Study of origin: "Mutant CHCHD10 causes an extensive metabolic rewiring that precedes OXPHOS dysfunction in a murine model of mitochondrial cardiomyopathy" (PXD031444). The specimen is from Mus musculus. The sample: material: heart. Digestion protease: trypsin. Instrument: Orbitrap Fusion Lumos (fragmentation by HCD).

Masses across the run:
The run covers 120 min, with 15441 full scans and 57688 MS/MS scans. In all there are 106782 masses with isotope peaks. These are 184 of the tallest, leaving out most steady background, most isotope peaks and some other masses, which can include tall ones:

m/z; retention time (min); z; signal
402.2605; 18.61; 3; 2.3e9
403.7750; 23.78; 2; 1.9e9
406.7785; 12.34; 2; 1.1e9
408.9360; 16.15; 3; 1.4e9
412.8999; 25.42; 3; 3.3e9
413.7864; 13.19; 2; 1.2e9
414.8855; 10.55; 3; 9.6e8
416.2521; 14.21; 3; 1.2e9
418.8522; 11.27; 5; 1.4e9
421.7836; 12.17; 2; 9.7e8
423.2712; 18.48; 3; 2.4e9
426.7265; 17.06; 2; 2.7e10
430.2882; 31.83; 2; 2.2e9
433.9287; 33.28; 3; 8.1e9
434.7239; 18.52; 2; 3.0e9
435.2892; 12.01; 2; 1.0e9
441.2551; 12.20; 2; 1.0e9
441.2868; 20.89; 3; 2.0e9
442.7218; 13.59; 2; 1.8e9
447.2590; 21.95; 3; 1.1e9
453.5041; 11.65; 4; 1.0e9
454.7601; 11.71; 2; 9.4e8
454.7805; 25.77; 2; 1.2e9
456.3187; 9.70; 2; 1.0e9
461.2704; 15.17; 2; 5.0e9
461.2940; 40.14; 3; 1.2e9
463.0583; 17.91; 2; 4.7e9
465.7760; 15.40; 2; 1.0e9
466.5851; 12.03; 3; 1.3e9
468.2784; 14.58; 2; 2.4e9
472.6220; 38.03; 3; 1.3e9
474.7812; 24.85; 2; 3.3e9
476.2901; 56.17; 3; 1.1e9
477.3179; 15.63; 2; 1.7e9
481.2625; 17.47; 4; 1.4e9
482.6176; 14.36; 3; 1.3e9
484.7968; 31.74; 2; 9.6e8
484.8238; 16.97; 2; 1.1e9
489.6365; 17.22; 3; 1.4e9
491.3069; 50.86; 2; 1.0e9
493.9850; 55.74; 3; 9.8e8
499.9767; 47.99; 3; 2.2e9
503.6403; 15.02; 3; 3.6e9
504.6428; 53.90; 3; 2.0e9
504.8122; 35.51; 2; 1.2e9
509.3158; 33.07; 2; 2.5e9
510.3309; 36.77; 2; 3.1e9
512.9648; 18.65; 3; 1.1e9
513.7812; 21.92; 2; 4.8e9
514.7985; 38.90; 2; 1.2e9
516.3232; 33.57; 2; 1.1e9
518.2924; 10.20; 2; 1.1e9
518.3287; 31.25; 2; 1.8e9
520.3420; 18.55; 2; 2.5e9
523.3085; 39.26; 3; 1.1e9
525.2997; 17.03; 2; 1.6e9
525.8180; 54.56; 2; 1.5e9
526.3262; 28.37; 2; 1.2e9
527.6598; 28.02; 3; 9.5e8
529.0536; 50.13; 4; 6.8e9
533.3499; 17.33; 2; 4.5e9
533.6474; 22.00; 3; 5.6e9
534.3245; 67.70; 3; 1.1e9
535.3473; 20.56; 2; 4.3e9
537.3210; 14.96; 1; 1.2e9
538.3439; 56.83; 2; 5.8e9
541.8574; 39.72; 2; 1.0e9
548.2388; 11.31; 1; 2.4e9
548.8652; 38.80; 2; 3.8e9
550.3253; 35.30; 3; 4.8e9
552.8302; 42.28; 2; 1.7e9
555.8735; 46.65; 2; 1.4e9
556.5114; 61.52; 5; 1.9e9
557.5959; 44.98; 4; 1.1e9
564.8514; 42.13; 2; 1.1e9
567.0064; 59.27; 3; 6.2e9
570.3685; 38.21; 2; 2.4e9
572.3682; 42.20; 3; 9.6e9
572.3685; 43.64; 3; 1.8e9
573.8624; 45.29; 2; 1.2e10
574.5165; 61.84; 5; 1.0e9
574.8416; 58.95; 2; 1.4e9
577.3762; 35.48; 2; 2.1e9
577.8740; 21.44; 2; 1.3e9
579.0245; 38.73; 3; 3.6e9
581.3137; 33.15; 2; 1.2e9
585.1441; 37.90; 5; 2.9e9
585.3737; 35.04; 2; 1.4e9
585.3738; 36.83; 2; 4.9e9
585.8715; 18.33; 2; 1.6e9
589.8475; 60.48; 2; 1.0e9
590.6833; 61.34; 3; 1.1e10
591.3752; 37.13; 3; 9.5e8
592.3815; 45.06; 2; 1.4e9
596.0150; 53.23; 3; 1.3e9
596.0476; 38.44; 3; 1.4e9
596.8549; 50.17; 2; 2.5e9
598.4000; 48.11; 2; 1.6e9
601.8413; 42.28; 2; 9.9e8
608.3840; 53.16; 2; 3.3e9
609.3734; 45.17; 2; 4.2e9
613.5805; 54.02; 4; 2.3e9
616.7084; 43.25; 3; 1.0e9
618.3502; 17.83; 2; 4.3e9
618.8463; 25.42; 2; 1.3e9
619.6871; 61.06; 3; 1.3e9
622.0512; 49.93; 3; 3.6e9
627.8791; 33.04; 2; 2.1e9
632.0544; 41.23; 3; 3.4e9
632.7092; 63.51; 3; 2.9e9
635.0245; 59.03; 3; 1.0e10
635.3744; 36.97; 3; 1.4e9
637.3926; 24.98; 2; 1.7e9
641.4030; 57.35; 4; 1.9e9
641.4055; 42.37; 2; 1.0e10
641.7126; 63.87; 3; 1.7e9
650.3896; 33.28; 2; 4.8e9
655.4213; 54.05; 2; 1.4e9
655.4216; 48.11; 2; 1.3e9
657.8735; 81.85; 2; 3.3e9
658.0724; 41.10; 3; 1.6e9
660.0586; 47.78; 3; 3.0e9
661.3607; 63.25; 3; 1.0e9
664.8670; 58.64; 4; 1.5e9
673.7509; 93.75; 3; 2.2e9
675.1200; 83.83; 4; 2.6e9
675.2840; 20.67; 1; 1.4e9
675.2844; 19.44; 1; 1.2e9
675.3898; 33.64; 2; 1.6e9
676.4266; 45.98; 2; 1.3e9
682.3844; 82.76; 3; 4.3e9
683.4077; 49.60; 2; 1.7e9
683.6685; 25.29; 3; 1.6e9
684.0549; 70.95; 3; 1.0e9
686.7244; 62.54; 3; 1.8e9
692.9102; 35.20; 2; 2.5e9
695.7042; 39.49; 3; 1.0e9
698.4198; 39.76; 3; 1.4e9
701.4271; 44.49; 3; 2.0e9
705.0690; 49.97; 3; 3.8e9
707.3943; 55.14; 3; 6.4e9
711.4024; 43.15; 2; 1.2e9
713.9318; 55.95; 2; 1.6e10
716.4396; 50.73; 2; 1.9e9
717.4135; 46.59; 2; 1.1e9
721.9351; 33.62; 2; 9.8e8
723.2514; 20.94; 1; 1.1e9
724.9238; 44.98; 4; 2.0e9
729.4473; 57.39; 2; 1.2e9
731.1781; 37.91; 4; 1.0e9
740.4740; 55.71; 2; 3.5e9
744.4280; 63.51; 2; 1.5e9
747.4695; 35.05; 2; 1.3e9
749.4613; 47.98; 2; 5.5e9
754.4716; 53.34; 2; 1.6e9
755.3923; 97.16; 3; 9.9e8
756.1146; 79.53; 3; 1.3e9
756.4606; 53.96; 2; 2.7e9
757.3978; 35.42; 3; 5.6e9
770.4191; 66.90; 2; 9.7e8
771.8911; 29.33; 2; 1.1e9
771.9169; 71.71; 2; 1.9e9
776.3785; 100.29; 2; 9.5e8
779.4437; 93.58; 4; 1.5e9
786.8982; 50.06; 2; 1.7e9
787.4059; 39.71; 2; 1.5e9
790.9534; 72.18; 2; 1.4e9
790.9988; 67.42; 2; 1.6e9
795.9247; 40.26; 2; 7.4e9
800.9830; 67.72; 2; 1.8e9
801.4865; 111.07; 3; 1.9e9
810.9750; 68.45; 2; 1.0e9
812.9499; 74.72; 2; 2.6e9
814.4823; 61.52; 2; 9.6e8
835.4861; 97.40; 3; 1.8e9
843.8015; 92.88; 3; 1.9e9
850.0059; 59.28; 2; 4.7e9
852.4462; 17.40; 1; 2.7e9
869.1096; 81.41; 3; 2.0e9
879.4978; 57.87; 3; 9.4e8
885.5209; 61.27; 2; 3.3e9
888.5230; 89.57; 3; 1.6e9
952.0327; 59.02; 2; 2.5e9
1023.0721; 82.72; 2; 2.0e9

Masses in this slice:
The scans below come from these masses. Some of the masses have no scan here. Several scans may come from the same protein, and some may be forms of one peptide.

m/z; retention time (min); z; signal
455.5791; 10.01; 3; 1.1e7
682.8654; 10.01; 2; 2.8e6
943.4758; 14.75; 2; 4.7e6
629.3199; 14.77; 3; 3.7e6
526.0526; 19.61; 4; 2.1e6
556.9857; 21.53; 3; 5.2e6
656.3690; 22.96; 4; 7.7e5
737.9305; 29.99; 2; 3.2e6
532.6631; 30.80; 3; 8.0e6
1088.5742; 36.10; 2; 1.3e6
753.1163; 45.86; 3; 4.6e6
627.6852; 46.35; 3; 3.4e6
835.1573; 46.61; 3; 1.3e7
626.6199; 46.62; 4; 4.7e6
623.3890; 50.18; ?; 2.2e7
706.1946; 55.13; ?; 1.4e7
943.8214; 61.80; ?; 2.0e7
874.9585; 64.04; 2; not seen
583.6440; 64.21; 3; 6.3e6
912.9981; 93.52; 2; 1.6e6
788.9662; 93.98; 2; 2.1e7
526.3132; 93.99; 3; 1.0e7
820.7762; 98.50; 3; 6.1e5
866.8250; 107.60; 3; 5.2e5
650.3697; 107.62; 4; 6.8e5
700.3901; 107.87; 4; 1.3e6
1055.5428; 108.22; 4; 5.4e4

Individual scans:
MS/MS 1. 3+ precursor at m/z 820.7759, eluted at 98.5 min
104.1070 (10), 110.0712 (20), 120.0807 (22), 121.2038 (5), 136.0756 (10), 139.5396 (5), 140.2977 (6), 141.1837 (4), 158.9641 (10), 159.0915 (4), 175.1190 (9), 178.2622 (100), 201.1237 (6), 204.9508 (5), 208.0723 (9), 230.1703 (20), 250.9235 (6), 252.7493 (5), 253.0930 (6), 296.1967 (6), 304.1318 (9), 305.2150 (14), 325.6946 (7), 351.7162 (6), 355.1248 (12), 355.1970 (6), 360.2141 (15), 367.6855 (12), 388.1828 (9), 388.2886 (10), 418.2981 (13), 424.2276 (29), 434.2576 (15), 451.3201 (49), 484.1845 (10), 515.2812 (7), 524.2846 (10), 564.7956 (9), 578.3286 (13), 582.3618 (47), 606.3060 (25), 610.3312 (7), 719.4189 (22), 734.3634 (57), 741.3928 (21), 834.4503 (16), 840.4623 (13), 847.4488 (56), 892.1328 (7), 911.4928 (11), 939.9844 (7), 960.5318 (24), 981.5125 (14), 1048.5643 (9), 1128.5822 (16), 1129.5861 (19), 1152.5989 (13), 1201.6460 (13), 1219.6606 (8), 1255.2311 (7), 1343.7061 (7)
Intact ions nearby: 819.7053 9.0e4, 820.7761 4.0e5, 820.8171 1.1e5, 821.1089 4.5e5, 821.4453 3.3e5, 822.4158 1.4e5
Rank 1: [+304.2071]-EGDQLLSATIFFDHMK[+304.2071] (99%)
Source protein: AHNAK nucleoprotein 2 (Ahnak2, A0A7N9VR94)
Identified fragments: 110.07 = immonium H | 120.08 = immonium F | 201.12 = internal LS | 253.09 = internal DH | 305.22 = tag ion | 360.21 = y3++ | 434.26 = b1 | 451.32 = y1 | 564.80 = y6++ | 582.36 = y2 | 606.31 = b3 | 719.42 = y3 | 734.36 = b4 | 834.45 = y4 | 847.45 = b5 | 939.98 = b14++ | 960.53 = b6 | 981.51 = y5 | 1128.58 = y6 | 1129.59 = y6 iso1 | 1201.65 = b9-H2O | 1219.66 = b9

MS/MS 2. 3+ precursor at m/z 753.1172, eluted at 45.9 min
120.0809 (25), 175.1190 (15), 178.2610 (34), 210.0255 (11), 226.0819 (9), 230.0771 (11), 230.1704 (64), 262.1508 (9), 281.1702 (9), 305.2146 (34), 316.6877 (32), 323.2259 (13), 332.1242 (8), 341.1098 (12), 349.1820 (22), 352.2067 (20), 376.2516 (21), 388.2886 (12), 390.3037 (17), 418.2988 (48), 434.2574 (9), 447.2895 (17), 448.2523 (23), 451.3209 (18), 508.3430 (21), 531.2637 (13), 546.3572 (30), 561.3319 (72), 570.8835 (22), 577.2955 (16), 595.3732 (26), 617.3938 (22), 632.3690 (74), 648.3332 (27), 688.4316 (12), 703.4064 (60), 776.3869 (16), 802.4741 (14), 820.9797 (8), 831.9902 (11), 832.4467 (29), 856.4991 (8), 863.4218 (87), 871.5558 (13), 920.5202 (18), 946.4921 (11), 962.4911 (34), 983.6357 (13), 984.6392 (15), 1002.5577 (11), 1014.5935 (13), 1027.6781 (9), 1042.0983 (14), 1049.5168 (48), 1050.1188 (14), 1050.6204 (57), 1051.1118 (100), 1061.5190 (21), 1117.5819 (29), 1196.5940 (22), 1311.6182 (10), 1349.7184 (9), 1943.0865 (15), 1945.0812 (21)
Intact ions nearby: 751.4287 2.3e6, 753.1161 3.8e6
Rank 1: [+304.2071]-LQAANAEDIK[+304.2071]SGK[+304.2071] (99%)
Source protein: Nucleobindin-1 (Nucb1, Q02819)
Identified fragments: 305.21 = tag ion | 390.30 = a1 | 418.30 = b1 | 451.32 = y1 | 508.34 = y2 | 546.36 = b2 | 570.88 = y5++ | 595.37 = y3 | 617.39 = b3 | 688.43 = b4 | 802.47 = b5 | 820.98 = y10++ | 831.99 = b10++ | 856.50 = y11++ | 920.52 = y12++ | 1002.56 = b7 | 1027.68 = y4 | 1117.58 = b8

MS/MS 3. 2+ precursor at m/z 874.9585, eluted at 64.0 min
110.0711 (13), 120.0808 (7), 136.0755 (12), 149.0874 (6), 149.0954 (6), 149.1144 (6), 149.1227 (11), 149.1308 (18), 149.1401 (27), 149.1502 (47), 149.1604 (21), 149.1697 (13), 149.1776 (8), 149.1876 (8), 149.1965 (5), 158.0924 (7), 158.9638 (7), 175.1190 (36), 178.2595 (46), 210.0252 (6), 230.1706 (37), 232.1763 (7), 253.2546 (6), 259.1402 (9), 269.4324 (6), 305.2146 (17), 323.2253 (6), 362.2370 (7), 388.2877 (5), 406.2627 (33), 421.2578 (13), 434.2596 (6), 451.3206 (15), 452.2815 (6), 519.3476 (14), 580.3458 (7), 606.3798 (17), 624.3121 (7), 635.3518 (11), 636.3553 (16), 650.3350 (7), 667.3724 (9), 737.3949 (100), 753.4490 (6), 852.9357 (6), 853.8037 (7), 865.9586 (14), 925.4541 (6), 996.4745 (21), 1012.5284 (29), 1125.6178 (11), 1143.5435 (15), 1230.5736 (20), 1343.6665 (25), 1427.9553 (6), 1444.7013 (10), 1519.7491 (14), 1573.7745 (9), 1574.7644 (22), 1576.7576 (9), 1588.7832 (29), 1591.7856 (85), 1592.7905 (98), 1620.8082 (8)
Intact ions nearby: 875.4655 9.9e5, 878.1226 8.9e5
Rank 1: [+304.2071]-TLSFGSDLNYATR (99%)
Source protein: Eukaryotic translation initiation factor 3 subunit A (Eif3a, P23116)
Identified fragments: 120.08 = immonium F | 136.08 = immonium Y | 158.09 = y1-NH3 | 175.12 = y1 | 259.14 = y2-NH3 | 305.21 = tag ion | 406.26 = b1 | 519.35 = b2 | 606.38 = b3 | 624.31 = y5 | 737.39 = y6 | 753.45 = b4 | 865.96 = precursor-H2O++ | 996.47 = y9 | 1012.53 = b7 | 1125.62 = b8 | 1143.54 = y10 | 1230.57 = y11 | 1343.67 = y12

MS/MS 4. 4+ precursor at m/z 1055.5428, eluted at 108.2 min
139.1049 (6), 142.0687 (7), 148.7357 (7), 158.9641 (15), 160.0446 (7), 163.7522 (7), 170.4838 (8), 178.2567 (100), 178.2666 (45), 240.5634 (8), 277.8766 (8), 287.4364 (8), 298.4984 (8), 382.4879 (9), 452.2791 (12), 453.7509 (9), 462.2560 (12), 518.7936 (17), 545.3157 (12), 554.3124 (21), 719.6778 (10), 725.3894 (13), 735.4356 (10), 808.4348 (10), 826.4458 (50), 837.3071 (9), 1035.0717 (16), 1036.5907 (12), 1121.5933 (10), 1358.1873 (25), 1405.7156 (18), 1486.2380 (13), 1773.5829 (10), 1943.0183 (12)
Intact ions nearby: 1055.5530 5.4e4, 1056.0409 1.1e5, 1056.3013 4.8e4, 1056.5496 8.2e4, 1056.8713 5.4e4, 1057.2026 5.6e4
Rank 1: [+304.2071]-FLC[+57.0215]TPLAAAC[+57.0215]PSGAEQGDAAGERAELLLLQSTAEQLR (60%) or something else (40%)
Source protein: Neuronal pentraxin receptor (Nptxr, Q99J85), if the peptide is right
Identified fragments: 452.28 = b1 | 725.39 = b3 | 808.43 = b4-H2O | 826.45 = b4 | 1035.07 = y19++ | 1036.59 = b6 | 1405.72 = y27++

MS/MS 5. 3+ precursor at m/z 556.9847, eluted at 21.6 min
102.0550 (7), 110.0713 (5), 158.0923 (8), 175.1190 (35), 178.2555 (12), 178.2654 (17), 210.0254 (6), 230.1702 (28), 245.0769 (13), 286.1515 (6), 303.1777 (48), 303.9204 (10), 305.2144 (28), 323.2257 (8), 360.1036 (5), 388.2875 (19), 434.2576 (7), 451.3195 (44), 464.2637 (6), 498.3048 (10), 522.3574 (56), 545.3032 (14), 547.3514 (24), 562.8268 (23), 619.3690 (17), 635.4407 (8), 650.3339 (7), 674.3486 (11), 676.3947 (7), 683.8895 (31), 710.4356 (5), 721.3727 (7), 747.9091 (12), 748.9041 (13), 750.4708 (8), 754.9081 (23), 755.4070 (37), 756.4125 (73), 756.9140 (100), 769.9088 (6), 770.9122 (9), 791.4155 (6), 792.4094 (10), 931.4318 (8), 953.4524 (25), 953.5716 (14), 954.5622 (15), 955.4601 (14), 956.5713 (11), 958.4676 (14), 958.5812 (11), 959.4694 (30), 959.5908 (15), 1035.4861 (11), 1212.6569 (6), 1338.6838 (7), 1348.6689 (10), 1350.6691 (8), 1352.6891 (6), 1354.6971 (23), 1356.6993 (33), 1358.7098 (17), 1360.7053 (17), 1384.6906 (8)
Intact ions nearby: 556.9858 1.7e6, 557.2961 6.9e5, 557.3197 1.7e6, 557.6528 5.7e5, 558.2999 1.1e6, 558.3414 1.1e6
Rank 1: [+304.2071]-EK[+304.2071]EELEQR (99%)
Source protein: Eukaryotic translation initiation factor 3 subunit A (Eif3a, P23116)
Identified fragments: 102.06 = immonium E | 158.09 = y1-NH3 | 175.12 = y1 | 286.15 = y2-NH3 | 303.18 = y2 | 305.21 = tag ion | 434.26 = b1 | 498.30 = b3++ | 545.30 = y4 | 562.83 = b4++ | 619.37 = b5++ | 674.35 = y5 | 683.89 = b6++

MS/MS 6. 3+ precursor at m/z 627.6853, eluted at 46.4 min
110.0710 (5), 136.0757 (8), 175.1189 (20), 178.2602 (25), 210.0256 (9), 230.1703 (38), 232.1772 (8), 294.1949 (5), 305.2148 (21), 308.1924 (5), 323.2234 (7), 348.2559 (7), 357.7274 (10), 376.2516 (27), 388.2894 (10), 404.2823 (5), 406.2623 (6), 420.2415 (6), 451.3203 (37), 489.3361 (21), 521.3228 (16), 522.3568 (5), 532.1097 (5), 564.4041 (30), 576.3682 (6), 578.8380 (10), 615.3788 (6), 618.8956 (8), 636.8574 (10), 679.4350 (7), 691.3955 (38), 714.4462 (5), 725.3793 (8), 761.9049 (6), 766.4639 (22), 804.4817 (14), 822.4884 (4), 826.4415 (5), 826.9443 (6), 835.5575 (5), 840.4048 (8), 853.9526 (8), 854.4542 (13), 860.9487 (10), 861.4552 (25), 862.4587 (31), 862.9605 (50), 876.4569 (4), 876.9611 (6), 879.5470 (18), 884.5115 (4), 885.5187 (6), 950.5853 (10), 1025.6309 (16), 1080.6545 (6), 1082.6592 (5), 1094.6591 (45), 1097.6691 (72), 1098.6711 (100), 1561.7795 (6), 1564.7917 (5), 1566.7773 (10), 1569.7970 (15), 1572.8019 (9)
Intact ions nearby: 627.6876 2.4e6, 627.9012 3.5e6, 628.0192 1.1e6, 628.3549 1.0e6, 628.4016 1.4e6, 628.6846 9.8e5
Rank 1: [+304.2071]-TFGDDK[+304.2071]YSLAR (90%)
Source protein: DIS3-like exonuclease 2 (Dis3l2, Q8CI75)
Identified fragments: 136.08 = immonium Y | 175.12 = y1 | 305.21 = tag ion | 406.26 = b1 | 521.32 = y6++ | 578.84 = y7++ | 636.86 = b6++ | 725.38 = b4 | 761.90 = b8++ | 840.40 = b5

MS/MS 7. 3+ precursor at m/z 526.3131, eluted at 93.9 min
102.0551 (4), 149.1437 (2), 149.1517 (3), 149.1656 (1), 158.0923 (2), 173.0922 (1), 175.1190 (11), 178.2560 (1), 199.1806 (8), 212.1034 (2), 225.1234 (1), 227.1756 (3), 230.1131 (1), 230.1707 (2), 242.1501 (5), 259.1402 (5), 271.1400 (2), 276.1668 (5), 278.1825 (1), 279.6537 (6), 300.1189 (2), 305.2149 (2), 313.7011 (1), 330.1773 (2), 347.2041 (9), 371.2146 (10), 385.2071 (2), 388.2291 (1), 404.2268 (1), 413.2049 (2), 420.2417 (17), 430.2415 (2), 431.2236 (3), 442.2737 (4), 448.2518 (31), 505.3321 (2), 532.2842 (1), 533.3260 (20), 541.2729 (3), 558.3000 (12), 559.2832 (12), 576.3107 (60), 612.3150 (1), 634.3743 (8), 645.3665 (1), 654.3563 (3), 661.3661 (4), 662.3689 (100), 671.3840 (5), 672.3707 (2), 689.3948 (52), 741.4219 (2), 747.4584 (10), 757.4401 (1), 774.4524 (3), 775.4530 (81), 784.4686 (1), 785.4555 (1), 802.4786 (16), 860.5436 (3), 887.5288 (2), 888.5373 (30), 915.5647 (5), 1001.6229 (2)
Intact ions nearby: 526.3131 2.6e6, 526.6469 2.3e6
Rank 1: [+304.2071]-DLELLIQTATR (99%)
Source protein: Nucleobindin-1 (Nucb1, Q02819)
Identified fragments: 102.06 = immonium E | 158.09 = y1-NH3 | 173.09 = internal TA | 175.12 = y1 | 199.18 = internal LL-CO | 212.10 = internal QT-H2O | 227.18 = internal LL | 230.11 = internal QT | 242.15 = internal IQ | 259.14 = y2-NH3 | 276.17 = y2 | 279.65 = y5-H2O++ | 305.21 = tag ion | 330.18 = y3-NH3 | 347.20 = y3 | 420.24 = b1 | 430.24 = y4-H2O | 431.22 = y4-NH3 | 448.25 = y4 | 505.33 = a2 | 533.33 = b2 | 558.30 = y5-H2O | 559.28 = y5-NH3 | 576.31 = y5 | 634.37 = a3 | 662.37 = b3 | 671.38 = y6-H2O | 672.37 = y6-NH3 | 689.39 = y6 | 747.46 = a4 | 757.44 = b4-H2O | 775.45 = b4 | 784.47 = y7-H2O | 785.46 = y7-NH3 | 802.48 = y7 | 860.54 = a5 | 888.54 = b5 | 915.56 = y8 | 1001.62 = b6

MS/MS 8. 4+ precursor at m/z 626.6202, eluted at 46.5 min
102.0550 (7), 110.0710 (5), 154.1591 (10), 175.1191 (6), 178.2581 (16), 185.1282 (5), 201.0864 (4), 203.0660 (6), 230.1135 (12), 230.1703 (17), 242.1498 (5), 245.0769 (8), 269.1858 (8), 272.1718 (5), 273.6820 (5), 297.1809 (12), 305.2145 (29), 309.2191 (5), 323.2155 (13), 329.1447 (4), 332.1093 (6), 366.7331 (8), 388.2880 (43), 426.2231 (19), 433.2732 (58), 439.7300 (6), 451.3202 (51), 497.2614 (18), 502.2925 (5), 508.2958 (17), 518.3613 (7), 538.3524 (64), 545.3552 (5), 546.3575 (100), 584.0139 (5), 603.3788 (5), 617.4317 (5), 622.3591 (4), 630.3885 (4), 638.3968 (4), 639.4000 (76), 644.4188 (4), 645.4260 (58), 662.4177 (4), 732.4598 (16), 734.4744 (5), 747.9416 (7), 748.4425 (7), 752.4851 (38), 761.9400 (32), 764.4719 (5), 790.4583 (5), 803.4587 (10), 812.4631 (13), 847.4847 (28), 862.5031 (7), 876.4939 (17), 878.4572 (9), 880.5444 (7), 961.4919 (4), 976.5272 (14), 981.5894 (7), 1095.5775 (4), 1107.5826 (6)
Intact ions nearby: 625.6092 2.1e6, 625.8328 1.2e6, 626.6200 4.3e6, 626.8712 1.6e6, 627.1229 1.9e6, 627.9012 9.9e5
Rank 1: [+304.2071]-QLVSDENK[+304.2071]TQLTSK[+304.2071] (99%)
Source protein: Large ribosomal subunit protein uL3m (Mrpl3, Q99N95)
Identified fragments: 102.06 = immonium E | 203.07 = internal SD | 230.11 = internal TQ | 242.15 = internal QL | 245.08 = internal DE | 305.21 = tag ion | 332.11 = internal SDE | 433.27 = b1 | 451.32 = y1 | 518.36 = a2 | 538.35 = y2 | 546.36 = b2 | 617.43 = a3 | 622.36 = precursor-NH3++++ | 639.40 = y3 | 645.43 = b3 | 662.42 = internal K[+304.2071]TQ | 732.46 = b4 | 734.47 = y4-H2O | 752.49 = y4 | 761.94 = b8++ | 764.47 = y8++ | 803.46 = b9-H2O++ | 812.46 = b9++ | 847.48 = b5 | 876.49 = b10++ | 880.54 = y5 | 976.53 = b6 | 981.59 = y6

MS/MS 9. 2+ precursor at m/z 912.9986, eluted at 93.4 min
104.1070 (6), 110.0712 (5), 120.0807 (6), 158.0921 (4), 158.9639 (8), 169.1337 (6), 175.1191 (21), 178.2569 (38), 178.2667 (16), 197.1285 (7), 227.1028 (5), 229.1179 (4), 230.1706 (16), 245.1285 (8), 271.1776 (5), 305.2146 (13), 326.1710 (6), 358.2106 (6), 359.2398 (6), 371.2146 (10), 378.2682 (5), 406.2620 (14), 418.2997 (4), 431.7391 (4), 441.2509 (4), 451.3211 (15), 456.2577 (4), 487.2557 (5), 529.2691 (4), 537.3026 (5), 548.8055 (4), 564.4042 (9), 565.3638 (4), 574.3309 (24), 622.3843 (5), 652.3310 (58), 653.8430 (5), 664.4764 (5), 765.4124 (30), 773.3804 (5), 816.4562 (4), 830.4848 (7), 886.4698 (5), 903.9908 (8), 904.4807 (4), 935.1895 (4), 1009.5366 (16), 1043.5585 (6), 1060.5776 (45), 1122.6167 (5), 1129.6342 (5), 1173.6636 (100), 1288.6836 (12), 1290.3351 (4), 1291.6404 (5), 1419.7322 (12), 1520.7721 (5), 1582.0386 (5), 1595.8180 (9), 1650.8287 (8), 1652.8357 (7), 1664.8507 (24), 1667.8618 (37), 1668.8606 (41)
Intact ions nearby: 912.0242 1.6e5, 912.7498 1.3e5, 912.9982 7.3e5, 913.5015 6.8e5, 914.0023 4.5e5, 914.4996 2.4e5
Rank 1: [+304.2071]-TMDLPFLETNALR (99%)
Source protein: 1-phosphatidylinositol 4,5-bisphosphate phosphodiesterase gamma-1 (Plcg1, Q62077)
Identified fragments: 120.08 = immonium F | 158.09 = y1-NH3 | 175.12 = y1 | 229.12 = internal DL | 245.13 = internal PF | 271.18 = y2-NH3 | 305.21 = tag ion | 326.17 = internal DLP | 358.21 = internal LPF | 359.24 = y3 | 378.27 = a1 | 406.26 = b1 | 456.26 = y4-NH3 | 487.26 = internal PFLE | 537.30 = b2 | 574.33 = y5 | 652.33 = b3 | 765.41 = b4 | 816.46 = y7 | 903.99 = precursor-H2O++ | 904.48 = precursor-NH3++ | 1009.54 = b6 | 1043.56 = y9-NH3 | 1060.58 = y9 | 1122.62 = b7 | 1173.66 = y10 | 1288.68 = y11 | 1419.73 = y12 | 1520.77 = b11-NH3

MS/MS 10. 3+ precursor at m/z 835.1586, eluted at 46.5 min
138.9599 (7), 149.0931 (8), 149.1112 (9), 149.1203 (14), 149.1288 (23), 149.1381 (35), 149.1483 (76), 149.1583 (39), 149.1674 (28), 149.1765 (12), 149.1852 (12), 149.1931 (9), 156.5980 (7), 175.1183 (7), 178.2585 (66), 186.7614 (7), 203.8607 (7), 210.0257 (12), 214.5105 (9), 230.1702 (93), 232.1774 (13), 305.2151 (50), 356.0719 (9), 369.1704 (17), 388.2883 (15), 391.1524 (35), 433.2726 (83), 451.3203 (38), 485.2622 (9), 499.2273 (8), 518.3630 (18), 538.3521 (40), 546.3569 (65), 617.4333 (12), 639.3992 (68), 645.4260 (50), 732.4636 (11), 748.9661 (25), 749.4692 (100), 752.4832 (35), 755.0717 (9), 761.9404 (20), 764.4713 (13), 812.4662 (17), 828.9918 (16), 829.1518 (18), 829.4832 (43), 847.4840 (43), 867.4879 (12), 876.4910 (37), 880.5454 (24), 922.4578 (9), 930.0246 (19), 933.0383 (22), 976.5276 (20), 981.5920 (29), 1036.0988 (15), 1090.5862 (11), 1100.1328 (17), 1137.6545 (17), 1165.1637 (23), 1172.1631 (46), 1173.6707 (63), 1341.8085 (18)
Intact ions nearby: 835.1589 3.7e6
The same neutral mass as scan 8, in a different charge state and at about the same time. Shared peaks include that scan's b10++, y1, y2, y3, y4, y5, y6 and y8++.
Rank 1: [+304.2071]-QLVSDENK[+304.2071]TQLTSK[+304.2071] (99%)
Source protein: Large ribosomal subunit protein uL3m (Mrpl3, Q99N95)
Identified fragments: 305.22 = tag ion | 433.27 = b1 | 451.32 = y1 | 518.36 = a2 | 538.35 = y2 | 546.36 = b2 | 617.43 = a3 | 639.40 = y3 | 645.43 = b3 | 732.46 = b4 | 752.48 = y4 | 761.94 = b8++ | 764.47 = y8++ | 812.47 = b9++ | 828.99 = y9++ | 829.15 = precursor-H2O+++ | 829.48 = precursor-NH3+++ | 847.48 = b5 | 867.49 = b10-H2O++ | 876.49 = b10++ | 880.55 = y5 | 930.02 = y11++ | 933.04 = b11++ | 976.53 = b6 | 981.59 = y6 | 1036.10 = y13++

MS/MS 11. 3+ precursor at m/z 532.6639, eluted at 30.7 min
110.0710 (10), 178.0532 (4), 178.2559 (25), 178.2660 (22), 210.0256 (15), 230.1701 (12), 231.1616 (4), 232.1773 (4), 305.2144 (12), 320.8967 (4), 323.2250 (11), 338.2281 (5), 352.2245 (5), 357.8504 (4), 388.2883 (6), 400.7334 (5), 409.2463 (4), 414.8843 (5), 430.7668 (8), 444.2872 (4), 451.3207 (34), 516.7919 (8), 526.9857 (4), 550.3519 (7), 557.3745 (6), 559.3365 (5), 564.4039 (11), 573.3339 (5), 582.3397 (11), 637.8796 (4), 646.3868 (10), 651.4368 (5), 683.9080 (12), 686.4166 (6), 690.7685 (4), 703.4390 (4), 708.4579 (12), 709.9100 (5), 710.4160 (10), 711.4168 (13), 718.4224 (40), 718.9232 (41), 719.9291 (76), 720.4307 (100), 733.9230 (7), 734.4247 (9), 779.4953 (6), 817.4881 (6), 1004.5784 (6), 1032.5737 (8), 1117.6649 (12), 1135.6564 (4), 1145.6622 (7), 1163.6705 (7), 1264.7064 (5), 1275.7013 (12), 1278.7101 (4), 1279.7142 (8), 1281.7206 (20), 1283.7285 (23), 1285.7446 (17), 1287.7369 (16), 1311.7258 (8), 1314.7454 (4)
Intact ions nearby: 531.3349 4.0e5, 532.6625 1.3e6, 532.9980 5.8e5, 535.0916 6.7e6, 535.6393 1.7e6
Rank 1: [+304.2071]-RLENAGSLK[+304.2071] (99%)
Source protein: Myosin light chain kinase, smooth muscle (Mylk, Q6PDN3)
Identified fragments: 231.16 = b1++ | 305.21 = tag ion | 352.22 = b3++ | 400.73 = b4-NH3++ | 409.25 = b4++ | 451.32 = y1 | 516.79 = b7++ | 526.99 = precursor-NH3+++ | 557.37 = b2-NH3 | 559.34 = y8-H2O++ | 564.40 = y2 | 573.33 = b8++ | 651.44 = y3 | 686.42 = b3-NH3 | 703.44 = b3 | 708.46 = y4 | 779.50 = y5 | 817.49 = b4 | 1004.58 = y7-H2O | 1032.57 = b7 | 1117.66 = a8 | 1135.66 = y8 | 1145.66 = b8

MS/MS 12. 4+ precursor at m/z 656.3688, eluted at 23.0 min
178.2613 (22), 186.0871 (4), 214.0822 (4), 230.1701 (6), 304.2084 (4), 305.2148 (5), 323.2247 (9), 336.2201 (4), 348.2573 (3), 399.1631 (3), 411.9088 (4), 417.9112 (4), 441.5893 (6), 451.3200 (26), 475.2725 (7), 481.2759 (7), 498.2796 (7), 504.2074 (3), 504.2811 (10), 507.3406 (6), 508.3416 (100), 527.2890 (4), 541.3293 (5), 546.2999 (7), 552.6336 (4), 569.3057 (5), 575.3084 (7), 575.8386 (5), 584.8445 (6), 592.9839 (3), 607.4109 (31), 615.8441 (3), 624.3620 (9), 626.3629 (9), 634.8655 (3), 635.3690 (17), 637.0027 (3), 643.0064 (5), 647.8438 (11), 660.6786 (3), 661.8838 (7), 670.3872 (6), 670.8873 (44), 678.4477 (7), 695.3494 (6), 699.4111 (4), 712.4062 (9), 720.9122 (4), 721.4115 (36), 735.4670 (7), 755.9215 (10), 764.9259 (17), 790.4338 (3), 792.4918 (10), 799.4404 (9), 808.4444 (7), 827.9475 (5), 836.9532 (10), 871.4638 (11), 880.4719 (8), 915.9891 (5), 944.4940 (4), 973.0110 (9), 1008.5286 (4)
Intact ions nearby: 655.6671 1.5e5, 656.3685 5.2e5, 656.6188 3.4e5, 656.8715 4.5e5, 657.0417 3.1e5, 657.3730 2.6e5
Rank 1: [+304.2071]-K[+304.2071]EGTGSTATSSGSAGGAVGK[+304.2071] (99%)
Source protein: Eukaryotic translation initiation factor 3 subunit H (Eif3h, Q91WK2)
Identified fragments: 186.09 = internal AGG | 304.21 = y3++ | 305.21 = tag ion | 451.32 = y1 | 508.34 = y2 | 541.33 = b5++ | 575.84 = b6-H2O++ | 584.84 = b6++ | 607.41 = y3 | 626.36 = b7-H2O++ | 635.37 = b7++ | 661.88 = b8-H2O++ | 670.89 = b8++ | 678.45 = y4 | 712.41 = b9-H2O++ | 721.41 = b9++ | 735.47 = y5 | 755.92 = b10-H2O++ | 764.93 = b10++ | 792.49 = y6 | 799.44 = b11-H2O++ | 808.44 = b11++ | 827.95 = b12-H2O++ | 836.95 = b12++ | 871.46 = b13-H2O++ | 880.47 = b13++ | 915.99 = b14++ | 944.49 = b15++ | 973.01 = b16++ | 1008.53 = b17++

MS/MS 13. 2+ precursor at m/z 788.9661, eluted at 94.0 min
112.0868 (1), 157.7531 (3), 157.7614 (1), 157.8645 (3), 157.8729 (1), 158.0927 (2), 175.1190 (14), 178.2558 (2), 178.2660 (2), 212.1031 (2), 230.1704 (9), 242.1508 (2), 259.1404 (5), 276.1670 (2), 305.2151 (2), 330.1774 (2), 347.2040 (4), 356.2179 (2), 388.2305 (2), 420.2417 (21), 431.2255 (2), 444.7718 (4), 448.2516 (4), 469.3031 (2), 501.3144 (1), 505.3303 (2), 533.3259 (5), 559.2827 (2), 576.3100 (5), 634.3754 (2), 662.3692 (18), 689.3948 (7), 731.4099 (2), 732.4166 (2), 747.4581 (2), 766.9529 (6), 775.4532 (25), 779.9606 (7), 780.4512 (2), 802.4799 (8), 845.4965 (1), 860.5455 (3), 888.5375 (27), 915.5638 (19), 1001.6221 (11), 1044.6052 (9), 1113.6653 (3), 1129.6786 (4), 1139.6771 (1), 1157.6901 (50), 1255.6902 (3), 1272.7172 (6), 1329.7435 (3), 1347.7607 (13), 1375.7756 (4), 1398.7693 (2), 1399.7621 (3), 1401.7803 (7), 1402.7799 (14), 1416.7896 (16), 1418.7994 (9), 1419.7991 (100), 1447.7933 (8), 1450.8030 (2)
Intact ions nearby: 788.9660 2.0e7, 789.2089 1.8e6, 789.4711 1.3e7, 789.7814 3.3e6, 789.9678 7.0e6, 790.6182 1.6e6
The same neutral mass as scan 7, at another charge and at about the same time. Shared peaks include scan 7's y1, y2, y3, y4, y5, y6, y7 and y8.
Rank 1: [+304.2071]-DLELLIQTATR (99%)
Source protein: Nucleobindin-1 (Nucb1, Q02819)
Identified fragments: 112.09 = immonium R-NH3 | 158.09 = y1-NH3 | 175.12 = y1 | 242.15 = internal IQ | 259.14 = y2-NH3 | 276.17 = y2 | 305.22 = tag ion | 330.18 = y3-NH3 | 347.20 = y3 | 356.22 = internal LEL | 420.24 = b1 | 431.23 = y4-NH3 | 448.25 = y4 | 469.30 = internal LELL | 505.33 = a2 | 533.33 = b2 | 559.28 = y5-NH3 | 576.31 = y5 | 634.38 = a3 | 662.37 = b3 | 689.39 = y6 | 747.46 = a4 | 775.45 = b4 | 779.96 = precursor-H2O++ | 780.45 = precursor-NH3++ | 802.48 = y7 | 860.55 = a5 | 888.54 = b5 | 915.56 = y8 | 1001.62 = b6 | 1044.61 = y9 | 1129.68 = b7 | 1139.68 = y10-H2O | 1157.69 = y10

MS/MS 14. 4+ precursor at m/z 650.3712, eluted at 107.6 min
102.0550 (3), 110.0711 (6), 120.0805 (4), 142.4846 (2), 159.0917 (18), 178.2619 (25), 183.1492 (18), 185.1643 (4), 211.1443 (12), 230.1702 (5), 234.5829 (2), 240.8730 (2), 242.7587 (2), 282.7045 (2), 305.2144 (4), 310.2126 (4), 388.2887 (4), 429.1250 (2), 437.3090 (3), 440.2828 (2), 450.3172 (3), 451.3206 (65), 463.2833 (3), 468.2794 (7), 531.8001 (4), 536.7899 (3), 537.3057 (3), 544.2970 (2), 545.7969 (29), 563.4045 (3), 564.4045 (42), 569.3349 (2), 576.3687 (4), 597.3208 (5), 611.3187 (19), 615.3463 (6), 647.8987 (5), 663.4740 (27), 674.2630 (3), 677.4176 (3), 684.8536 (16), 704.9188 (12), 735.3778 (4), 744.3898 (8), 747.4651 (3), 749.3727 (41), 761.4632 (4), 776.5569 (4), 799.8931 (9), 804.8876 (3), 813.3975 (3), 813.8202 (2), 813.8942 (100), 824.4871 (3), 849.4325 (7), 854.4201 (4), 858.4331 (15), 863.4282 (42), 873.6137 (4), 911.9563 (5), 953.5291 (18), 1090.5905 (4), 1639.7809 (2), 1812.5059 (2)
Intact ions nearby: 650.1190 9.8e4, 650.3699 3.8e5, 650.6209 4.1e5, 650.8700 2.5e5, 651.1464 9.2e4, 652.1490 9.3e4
Rank 1: [+304.2071]-ASITFEHMFEEVPIVIK[+304.2071] (99%)
Source protein: Eukaryotic translation initiation factor 3 subunit H (Eif3h, Q91WK2)
Identified fragments: 102.06 = immonium E | 110.07 = immonium H | 120.08 = immonium F | 183.15 = internal PI-CO | 211.14 = internal PI | 282.70 = y2++ | 305.21 = tag ion | 310.21 = internal VPI | 437.31 = y5++ | 451.32 = y1 | 463.28 = b2 | 536.79 = b7-H2O++ | 545.80 = b7++ | 564.40 = y2 | 576.37 = b3 | 611.32 = b8++ | 663.47 = y3 | 677.42 = b4 | 684.85 = b9++ | 749.37 = b10++ | 776.56 = y4 | 804.89 = b11-H2O++ | 813.89 = b11++ | 824.49 = b5 | 854.42 = b12-H2O++ | 863.43 = b12++ | 873.61 = y5 | 911.96 = b13++ | 953.53 = b6 | 1090.59 = b7

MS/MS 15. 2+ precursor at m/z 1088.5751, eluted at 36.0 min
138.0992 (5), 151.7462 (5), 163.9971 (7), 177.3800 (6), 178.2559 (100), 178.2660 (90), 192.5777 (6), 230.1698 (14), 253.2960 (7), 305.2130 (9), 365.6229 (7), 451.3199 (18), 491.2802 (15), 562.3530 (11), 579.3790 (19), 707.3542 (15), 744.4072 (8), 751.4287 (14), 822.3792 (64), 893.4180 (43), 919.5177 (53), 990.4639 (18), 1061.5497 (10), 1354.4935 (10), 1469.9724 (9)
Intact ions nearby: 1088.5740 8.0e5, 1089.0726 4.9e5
Rank 1: [+304.2071]-ADTDDAPVPAPAGDQK[+304.2071] (99%)
Source protein: Nucleobindin-1 (Nucb1, Q02819)
Identified fragments: 305.21 = tag ion | 451.32 = y1 | 491.28 = b2 | 562.35 = y2-NH3 | 579.38 = y2 | 707.35 = b4 | 751.43 = y4 | 822.38 = b5 | 893.42 = b6 | 919.52 = y6 | 990.46 = b7

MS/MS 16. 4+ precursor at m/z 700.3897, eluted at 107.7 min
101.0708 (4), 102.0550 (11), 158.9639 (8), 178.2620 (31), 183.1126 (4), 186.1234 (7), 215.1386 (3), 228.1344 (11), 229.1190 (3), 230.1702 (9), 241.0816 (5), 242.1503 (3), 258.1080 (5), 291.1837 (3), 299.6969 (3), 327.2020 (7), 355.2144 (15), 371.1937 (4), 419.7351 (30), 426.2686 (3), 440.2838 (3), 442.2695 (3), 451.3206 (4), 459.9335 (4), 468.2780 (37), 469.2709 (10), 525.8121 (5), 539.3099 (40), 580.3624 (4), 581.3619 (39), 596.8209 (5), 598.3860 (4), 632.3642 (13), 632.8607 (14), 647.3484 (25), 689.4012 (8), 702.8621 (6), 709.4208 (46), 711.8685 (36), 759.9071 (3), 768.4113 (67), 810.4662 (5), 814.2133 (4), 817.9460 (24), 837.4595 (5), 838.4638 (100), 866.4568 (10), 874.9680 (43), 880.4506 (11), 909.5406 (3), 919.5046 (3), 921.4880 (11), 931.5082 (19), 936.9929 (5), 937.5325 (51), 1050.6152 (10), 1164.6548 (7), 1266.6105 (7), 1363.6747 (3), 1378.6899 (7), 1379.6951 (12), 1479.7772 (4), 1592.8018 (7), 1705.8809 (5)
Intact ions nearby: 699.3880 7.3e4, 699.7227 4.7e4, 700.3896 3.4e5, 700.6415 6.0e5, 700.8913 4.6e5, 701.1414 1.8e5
Rank 1: [+304.2071]-YLQEVINVLETDGHFREK[+304.2071] (99%)
Source protein: Nucleobindin-1 (Nucb1, Q02819)
Identified fragments: 101.07 = immonium Q | 102.06 = immonium E | 228.13 = internal IN | 229.12 = internal EV | 242.15 = internal LQ | 258.11 = internal QE | 327.20 = internal VIN | 371.19 = internal LQE | 426.27 = internal VINV | 440.28 = a1 | 442.27 = y4++ | 451.32 = y1 | 468.28 = b1 | 539.31 = y6++ | 580.36 = y2 | 581.36 = b2 | 596.82 = y7++ | 647.35 = y8++ | 702.86 = y9-H2O++ | 709.42 = b3 | 711.87 = y9++ | 768.41 = y10++ | 810.47 = a4 | 817.95 = y11++ | 838.46 = b4 | 866.46 = y12-NH3++ | 874.97 = y12++ | 909.54 = a5 | 931.51 = y13++ | 937.53 = b5 | 1050.62 = b6 | 1164.65 = b7

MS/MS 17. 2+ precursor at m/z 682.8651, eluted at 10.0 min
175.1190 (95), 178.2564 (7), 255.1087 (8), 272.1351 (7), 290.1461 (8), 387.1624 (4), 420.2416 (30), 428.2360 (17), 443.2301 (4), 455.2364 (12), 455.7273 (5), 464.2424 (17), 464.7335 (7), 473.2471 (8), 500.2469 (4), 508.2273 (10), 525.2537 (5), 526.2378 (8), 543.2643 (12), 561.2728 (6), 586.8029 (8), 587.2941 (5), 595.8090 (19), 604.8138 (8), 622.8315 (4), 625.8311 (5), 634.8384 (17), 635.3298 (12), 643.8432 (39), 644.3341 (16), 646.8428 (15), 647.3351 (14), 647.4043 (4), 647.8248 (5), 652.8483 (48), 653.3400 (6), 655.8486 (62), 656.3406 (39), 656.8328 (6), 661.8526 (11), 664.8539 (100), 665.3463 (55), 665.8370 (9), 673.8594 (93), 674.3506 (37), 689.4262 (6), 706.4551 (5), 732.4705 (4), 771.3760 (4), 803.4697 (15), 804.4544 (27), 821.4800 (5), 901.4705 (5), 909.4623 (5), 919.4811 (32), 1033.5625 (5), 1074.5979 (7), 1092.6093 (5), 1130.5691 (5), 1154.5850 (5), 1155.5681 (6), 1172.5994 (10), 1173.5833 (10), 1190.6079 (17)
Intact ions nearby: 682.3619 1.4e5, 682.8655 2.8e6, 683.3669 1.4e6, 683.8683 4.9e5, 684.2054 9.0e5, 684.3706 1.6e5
Rank 1: [+304.2071]-DLRDDRDR (99%)
Source protein: Eukaryotic translation initiation factor 3 subunit A (Eif3a, P23116)
Identified fragments: 175.12 = y1 | 272.14 = y2-H2O | 290.15 = y2 | 387.16 = internal RDD | 420.24 = b1 | 428.24 = y3-H2O | 464.24 = y7-H2O++ | 464.73 = y7-NH3++ | 473.25 = y7++ | 500.25 = internal LRDD | 543.26 = y4-H2O | 561.27 = y4 | 586.80 = b7-H2O++ | 587.29 = b7-NH3++ | 595.81 = b7++ | 673.86 = precursor-H2O++ | 674.35 = precursor-NH3++ | 689.43 = b3 | 804.45 = b4 | 901.47 = b5-H2O | 919.48 = b5 | 1172.60 = b7-H2O | 1173.58 = b7-NH3 | 1190.61 = b7

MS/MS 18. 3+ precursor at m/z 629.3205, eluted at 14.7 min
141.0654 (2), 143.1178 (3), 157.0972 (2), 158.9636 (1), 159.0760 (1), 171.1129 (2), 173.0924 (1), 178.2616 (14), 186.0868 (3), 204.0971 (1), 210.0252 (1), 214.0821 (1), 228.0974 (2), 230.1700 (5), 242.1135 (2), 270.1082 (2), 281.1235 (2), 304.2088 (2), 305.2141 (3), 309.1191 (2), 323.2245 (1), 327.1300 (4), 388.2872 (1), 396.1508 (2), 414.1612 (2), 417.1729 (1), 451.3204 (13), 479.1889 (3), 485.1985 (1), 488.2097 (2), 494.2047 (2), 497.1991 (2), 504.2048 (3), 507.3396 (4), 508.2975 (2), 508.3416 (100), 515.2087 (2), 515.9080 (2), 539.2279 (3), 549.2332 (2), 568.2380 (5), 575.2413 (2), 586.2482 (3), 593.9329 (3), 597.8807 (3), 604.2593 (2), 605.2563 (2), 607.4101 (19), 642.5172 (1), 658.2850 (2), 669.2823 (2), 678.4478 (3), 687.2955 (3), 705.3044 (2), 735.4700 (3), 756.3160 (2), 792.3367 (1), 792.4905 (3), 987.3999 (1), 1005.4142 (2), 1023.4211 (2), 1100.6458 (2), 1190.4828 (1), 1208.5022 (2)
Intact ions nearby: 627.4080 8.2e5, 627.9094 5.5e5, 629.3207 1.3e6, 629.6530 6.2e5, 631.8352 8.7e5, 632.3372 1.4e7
Relative to scan 12, the neutral mass is about 736.51 Da lighter. Recurring here: that scan's y1, y2, y3, y3++, y4, y5 and y6.
Rank 1: EGTGSTATSSGSAGGAVGK[+304.2071] (99%)
Source protein: Eukaryotic translation initiation factor 3 subunit H (Eif3h, Q91WK2)
Identified fragments: 143.12 = internal AV-CO | 157.10 = internal VG | 159.08 = a2 | 171.11 = internal AV | 173.09 = internal TA | 186.09 = internal AGG | 270.11 = b3-H2O | 304.21 = y3++ | 305.21 = tag ion | 327.13 = b4-H2O | 414.16 = b5-H2O | 451.32 = y1 | 508.34 = y2 | 515.21 = b6-H2O | 586.25 = b7-H2O | 604.26 = b7 | 607.41 = y3 | 678.45 = y4 | 687.30 = b8-H2O | 705.30 = b8 | 735.47 = y5 | 792.34 = b9 | 792.49 = y6 | 1005.41 = b12-H2O | 1023.42 = b12 | 1190.48 = b15-H2O | 1208.50 = b15

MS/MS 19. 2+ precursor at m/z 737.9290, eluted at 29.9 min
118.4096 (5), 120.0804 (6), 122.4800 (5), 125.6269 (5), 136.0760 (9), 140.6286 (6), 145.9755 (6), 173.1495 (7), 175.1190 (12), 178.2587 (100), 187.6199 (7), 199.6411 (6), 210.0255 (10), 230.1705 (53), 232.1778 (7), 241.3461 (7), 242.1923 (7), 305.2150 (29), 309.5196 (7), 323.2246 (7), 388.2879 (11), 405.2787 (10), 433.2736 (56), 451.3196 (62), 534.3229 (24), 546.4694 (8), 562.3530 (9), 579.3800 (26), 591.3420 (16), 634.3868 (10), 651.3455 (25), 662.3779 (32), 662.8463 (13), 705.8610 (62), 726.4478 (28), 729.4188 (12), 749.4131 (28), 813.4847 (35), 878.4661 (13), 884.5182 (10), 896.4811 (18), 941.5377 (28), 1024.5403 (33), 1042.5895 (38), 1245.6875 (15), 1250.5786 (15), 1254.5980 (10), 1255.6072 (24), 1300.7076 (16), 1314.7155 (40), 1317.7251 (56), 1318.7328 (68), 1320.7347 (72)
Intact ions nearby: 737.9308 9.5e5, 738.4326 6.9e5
Rank 1: [+304.2071]-QTGASFQK[+304.2071] (99%)
Source protein: Secretory carrier-associated membrane protein 3 (Scamp3, O35609)
Identified fragments: 120.08 = immonium F | 305.22 = tag ion | 405.28 = a1 | 433.27 = b1 | 451.32 = y1 | 534.32 = b2 | 562.35 = y2-NH3 | 579.38 = y2 | 591.34 = b3 | 634.39 = a4 | 662.38 = b4 | 726.45 = y3 | 729.42 = precursor-NH3++ | 749.41 = b5 | 813.48 = y4 | 878.47 = b6-H2O | 884.52 = y5 | 896.48 = b6 | 941.54 = y6 | 1024.54 = b7 | 1042.59 = y7

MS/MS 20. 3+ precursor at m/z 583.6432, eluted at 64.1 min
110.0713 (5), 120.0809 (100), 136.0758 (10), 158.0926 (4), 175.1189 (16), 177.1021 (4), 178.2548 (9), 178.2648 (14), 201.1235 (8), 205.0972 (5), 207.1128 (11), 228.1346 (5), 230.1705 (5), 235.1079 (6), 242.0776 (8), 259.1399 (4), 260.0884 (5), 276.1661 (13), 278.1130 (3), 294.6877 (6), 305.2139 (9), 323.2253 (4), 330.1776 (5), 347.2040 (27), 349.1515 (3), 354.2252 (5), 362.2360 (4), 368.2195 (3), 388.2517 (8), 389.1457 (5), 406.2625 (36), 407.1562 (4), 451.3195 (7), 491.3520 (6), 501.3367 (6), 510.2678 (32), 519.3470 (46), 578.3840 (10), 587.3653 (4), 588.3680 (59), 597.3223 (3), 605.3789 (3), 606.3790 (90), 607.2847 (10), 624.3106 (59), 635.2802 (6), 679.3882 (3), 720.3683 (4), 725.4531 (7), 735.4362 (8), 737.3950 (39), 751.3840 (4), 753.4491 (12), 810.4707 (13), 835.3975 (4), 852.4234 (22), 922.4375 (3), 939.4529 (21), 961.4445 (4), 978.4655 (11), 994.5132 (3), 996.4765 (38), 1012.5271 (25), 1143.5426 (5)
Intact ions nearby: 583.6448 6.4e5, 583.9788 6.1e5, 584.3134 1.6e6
Same neutral mass as scan 3, at another charge and at about the same time. Shared peaks include scan 3's b3, b4, b7, y1, y5, y6, y9 and y10.
Rank 1: [+304.2071]-TLSFGSDLNYATR (99%)
Source protein: Eukaryotic translation initiation factor 3 subunit A (Eif3a, P23116)
Identified fragments: 120.08 = immonium F | 136.08 = immonium Y | 158.09 = y1-NH3 | 175.12 = y1 | 177.10 = internal FG-CO | 201.12 = internal LS | 205.10 = internal FG | 207.11 = internal SF-CO | 228.13 = internal LN | 235.11 = internal SF | 242.08 = internal GSD-H2O | 259.14 = y2-NH3 | 260.09 = internal GSD | 276.17 = y2 | 278.11 = internal NY | 305.21 = tag ion | 330.18 = y3-NH3 | 347.20 = y3 | 349.15 = internal NYA | 406.26 = b1 | 407.16 = internal FGSD | 491.35 = a2 | 501.34 = b2-H2O | 510.27 = y4 | 519.35 = b2 | 578.38 = a3 | 588.37 = b3-H2O | 606.38 = b3 | 607.28 = y5-NH3 | 624.31 = y5 | 720.37 = y6-NH3 | 725.45 = a4 | 735.44 = b4-H2O | 737.40 = y6 | 753.45 = b4 | 810.47 = b5 | 835.40 = y7-NH3 | 852.42 = y7 | 939.45 = y8 | 978.47 = y9-H2O | 994.51 = b7-H2O | 996.48 = y9 | 1012.53 = b7 | 1143.54 = y10

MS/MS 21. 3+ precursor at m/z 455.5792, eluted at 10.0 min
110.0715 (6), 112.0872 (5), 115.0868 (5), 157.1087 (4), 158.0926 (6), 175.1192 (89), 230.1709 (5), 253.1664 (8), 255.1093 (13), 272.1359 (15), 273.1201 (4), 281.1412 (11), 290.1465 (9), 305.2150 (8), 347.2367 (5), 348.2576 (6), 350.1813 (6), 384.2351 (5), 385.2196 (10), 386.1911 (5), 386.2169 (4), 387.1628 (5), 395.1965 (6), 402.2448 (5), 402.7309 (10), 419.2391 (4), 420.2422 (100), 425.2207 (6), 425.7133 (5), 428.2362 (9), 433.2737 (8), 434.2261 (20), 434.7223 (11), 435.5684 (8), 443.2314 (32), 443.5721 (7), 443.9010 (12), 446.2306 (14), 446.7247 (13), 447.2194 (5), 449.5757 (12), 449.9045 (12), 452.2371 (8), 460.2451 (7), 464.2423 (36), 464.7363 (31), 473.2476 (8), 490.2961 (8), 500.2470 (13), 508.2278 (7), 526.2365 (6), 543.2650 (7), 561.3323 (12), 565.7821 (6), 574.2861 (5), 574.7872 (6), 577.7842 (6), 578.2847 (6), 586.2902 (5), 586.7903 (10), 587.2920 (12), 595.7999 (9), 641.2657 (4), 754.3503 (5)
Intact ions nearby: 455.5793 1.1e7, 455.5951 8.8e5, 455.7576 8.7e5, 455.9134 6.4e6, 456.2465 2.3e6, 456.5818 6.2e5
The same neutral mass as scan 17, at another charge and at about the same time. Recurring here: that scan's b1, y1, y2 and y7++.
Rank 1: [+304.2071]-DLRDDRDR (99%)
Source protein: Eukaryotic translation initiation factor 3 subunit A (Eif3a, P23116)
Identified fragments: 112.09 = immonium R-NH3 | 157.11 = y1-H2O | 158.09 = y1-NH3 | 175.12 = y1 | 272.14 = y2-H2O | 273.12 = y2-NH3 | 281.14 = y4++ | 290.15 = y2 | 305.22 = tag ion | 385.22 = internal LRD | 387.16 = internal RDD | 402.73 = b4++ | 420.24 = b1 | 428.24 = y3-H2O | 449.58 = precursor-H2O+++ | 449.90 = precursor-NH3+++ | 460.25 = b5++ | 464.24 = y7-H2O++ | 464.74 = y7-NH3++ | 473.25 = y7++ | 500.25 = internal LRDD | 543.27 = y4-H2O | 587.29 = b7-NH3++

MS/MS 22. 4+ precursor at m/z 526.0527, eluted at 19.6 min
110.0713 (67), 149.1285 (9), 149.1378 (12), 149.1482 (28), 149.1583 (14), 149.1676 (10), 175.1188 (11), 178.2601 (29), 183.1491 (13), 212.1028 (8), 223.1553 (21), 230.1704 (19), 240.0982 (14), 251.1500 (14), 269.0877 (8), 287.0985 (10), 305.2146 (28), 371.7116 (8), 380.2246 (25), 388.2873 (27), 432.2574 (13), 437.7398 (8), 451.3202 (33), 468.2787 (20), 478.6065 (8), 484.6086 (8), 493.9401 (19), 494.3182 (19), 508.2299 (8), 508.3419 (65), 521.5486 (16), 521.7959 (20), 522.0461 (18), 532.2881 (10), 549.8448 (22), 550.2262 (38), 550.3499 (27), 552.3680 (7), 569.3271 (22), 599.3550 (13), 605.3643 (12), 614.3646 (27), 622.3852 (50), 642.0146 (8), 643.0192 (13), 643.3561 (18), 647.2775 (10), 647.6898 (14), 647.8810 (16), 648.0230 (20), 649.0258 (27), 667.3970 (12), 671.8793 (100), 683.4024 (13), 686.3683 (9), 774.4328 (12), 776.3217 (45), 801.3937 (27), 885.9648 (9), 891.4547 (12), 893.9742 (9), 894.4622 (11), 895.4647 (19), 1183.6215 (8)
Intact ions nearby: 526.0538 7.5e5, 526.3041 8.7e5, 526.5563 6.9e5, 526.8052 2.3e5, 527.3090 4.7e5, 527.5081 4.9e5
Rank 1: [+304.2071]-YTPK[+304.2071]EDHNGK[+304.2071] (99%)
Source protein: Large ribosomal subunit protein uL3m (Mrpl3, Q99N95)
Identified fragments: 110.07 = immonium H | 305.21 = tag ion | 371.71 = y4-NH3++ | 380.22 = y4++ | 437.74 = y5++ | 451.32 = y1 | 468.28 = b1 | 493.94 = b7+++ | 508.34 = y2 | 521.55 = precursor-H2O++++ | 521.80 = precursor-NH3++++ | 522.05 = precursor-NH3++++ iso1 | 549.84 = b4++ | 550.35 = b4++ iso1 | 569.33 = b2 | 605.36 = y3-NH3 | 614.36 = b5++ | 622.39 = y3 | 671.88 = b6++ | 774.43 = internal PK[+304.2071]ED

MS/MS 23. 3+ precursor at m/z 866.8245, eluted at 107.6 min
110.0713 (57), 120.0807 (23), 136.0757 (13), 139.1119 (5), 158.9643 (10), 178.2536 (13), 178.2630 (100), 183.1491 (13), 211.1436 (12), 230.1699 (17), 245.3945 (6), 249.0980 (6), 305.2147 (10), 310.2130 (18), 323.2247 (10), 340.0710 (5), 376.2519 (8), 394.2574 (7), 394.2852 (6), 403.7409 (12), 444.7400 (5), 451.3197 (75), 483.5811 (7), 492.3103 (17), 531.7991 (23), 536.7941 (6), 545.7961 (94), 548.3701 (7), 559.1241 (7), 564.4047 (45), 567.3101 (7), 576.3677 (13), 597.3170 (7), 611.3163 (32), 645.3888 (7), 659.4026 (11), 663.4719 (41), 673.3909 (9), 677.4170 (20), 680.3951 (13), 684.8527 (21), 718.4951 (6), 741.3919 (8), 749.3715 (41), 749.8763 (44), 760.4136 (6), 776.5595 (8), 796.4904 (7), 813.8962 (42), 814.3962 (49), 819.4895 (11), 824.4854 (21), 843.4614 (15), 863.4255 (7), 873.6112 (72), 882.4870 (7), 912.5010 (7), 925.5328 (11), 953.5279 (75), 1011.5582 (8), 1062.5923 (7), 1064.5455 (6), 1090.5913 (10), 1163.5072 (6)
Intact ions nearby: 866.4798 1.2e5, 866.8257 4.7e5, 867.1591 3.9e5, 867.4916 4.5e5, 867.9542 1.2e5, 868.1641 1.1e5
The same neutral mass as scan 14, at another charge and at about the same time. Recurring here: scan 14's b10++, b11++, b12++, y1, y2, y3, y4 and y5.
Rank 1: [+304.2071]-ASITFEHMFEEVPIVIK[+304.2071] (99%)
Source protein: Eukaryotic translation initiation factor 3 subunit H (Eif3h, Q91WK2)
Identified fragments: 110.07 = immonium H | 120.08 = immonium F | 183.15 = internal PI-CO | 211.14 = internal PI | 305.21 = tag ion | 310.21 = internal VPI | 376.25 = b1 | 451.32 = y1 | 536.79 = b7-H2O++ | 545.80 = b7++ | 548.37 = a3 | 564.40 = y2 | 576.37 = b3 | 611.32 = b8++ | 659.40 = b4-H2O | 663.47 = y3 | 677.42 = b4 | 684.85 = b9++ | 749.37 = b10++ | 749.88 = b10++ iso1 | 776.56 = y4 | 796.49 = a5 | 813.90 = b11++ | 814.40 = b11++ iso1 | 824.49 = b5 | 863.43 = b12++ | 873.61 = y5 | 925.53 = a6 | 953.53 = b6 | 1062.59 = a7 | 1090.59 = b7

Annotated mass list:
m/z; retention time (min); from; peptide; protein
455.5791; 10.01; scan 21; [+304.2071]-DLRDDRDR; Eif3a
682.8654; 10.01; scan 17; [+304.2071]-DLRDDRDR; Eif3a
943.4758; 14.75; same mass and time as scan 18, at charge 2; EGTGSTATSSGSAGGAVGK[+304.2071]; Eif3h
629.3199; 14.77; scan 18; EGTGSTATSSGSAGGAVGK[+304.2071]; Eif3h
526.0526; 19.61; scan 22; [+304.2071]-YTPK[+304.2071]EDHNGK[+304.2071]; Mrpl3
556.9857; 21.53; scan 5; [+304.2071]-EK[+304.2071]EELEQR; Eif3a
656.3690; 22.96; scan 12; [+304.2071]-K[+304.2071]EGTGSTATSSGSAGGAVGK[+304.2071]; Eif3h
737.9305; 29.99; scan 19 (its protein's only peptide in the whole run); [+304.2071]-QTGASFQK[+304.2071]; Scamp3 (rests on one peptide)
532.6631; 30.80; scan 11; [+304.2071]-RLENAGSLK[+304.2071]; Mylk
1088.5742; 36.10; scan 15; [+304.2071]-ADTDDAPVPAPAGDQK[+304.2071]; Nucb1
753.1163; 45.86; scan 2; [+304.2071]-LQAANAEDIK[+304.2071]SGK[+304.2071]; Nucb1
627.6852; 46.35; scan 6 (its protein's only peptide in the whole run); [+304.2071]-TFGDDK[+304.2071]YSLAR; Dis3l2 (rests on one peptide)
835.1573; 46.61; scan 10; [+304.2071]-QLVSDENK[+304.2071]TQLTSK[+304.2071]; Mrpl3
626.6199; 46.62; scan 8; [+304.2071]-QLVSDENK[+304.2071]TQLTSK[+304.2071]; Mrpl3
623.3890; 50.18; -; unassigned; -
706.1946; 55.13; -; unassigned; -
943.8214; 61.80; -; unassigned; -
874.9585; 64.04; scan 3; [+304.2071]-TLSFGSDLNYATR; Eif3a
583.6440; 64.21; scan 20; [+304.2071]-TLSFGSDLNYATR; Eif3a
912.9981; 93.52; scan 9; [+304.2071]-TMDLPFLETNALR; Plcg1
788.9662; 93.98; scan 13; [+304.2071]-DLELLIQTATR; Nucb1
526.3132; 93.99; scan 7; [+304.2071]-DLELLIQTATR; Nucb1
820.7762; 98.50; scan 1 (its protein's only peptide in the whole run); [+304.2071]-EGDQLLSATIFFDHMK[+304.2071]; Ahnak2 (rests on one peptide)
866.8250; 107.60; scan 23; [+304.2071]-ASITFEHMFEEVPIVIK[+304.2071]; Eif3h
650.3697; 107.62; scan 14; [+304.2071]-ASITFEHMFEEVPIVIK[+304.2071]; Eif3h
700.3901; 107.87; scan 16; [+304.2071]-YLQEVINVLETDGHFREK[+304.2071]; Nucb1
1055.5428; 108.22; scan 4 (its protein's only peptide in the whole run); [+304.2071]-FLC[+57.0215]TPLAAAC[+57.0215]PSGAEQGDAAGERAELLLLQSTAEQLR (uncertain); Nptxr, if the peptide is right (rests on one peptide)

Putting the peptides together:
- Scans 2, 7, 13, 15 and 16: 4 peptides of Nucleobindin-1 (Nucb1, Q02819). These scans cover residues 53-83, 152-162 and 420-435 of its 459 residues.
- Scans 3, 5, 17, 20 and 21: 3 peptides of Eukaryotic translation initiation factor 3 subunit A (Eif3a, P23116). These scans cover residues 490-502, 590-597 and 1252-1259 of its 1344 residues.
- Scans 8, 10 and 22: 2 peptides of Large ribosomal subunit protein uL3m (Mrpl3, Q99N95). These scans cover residues 63-76 and 132-141 of its 348 residues.
- Scans 12, 14, 18 and 23: 3 peptides of Eukaryotic translation initiation factor 3 subunit H (Eif3h, Q91WK2). These scans cover residues 5-24 and 190-206 of its 352 residues.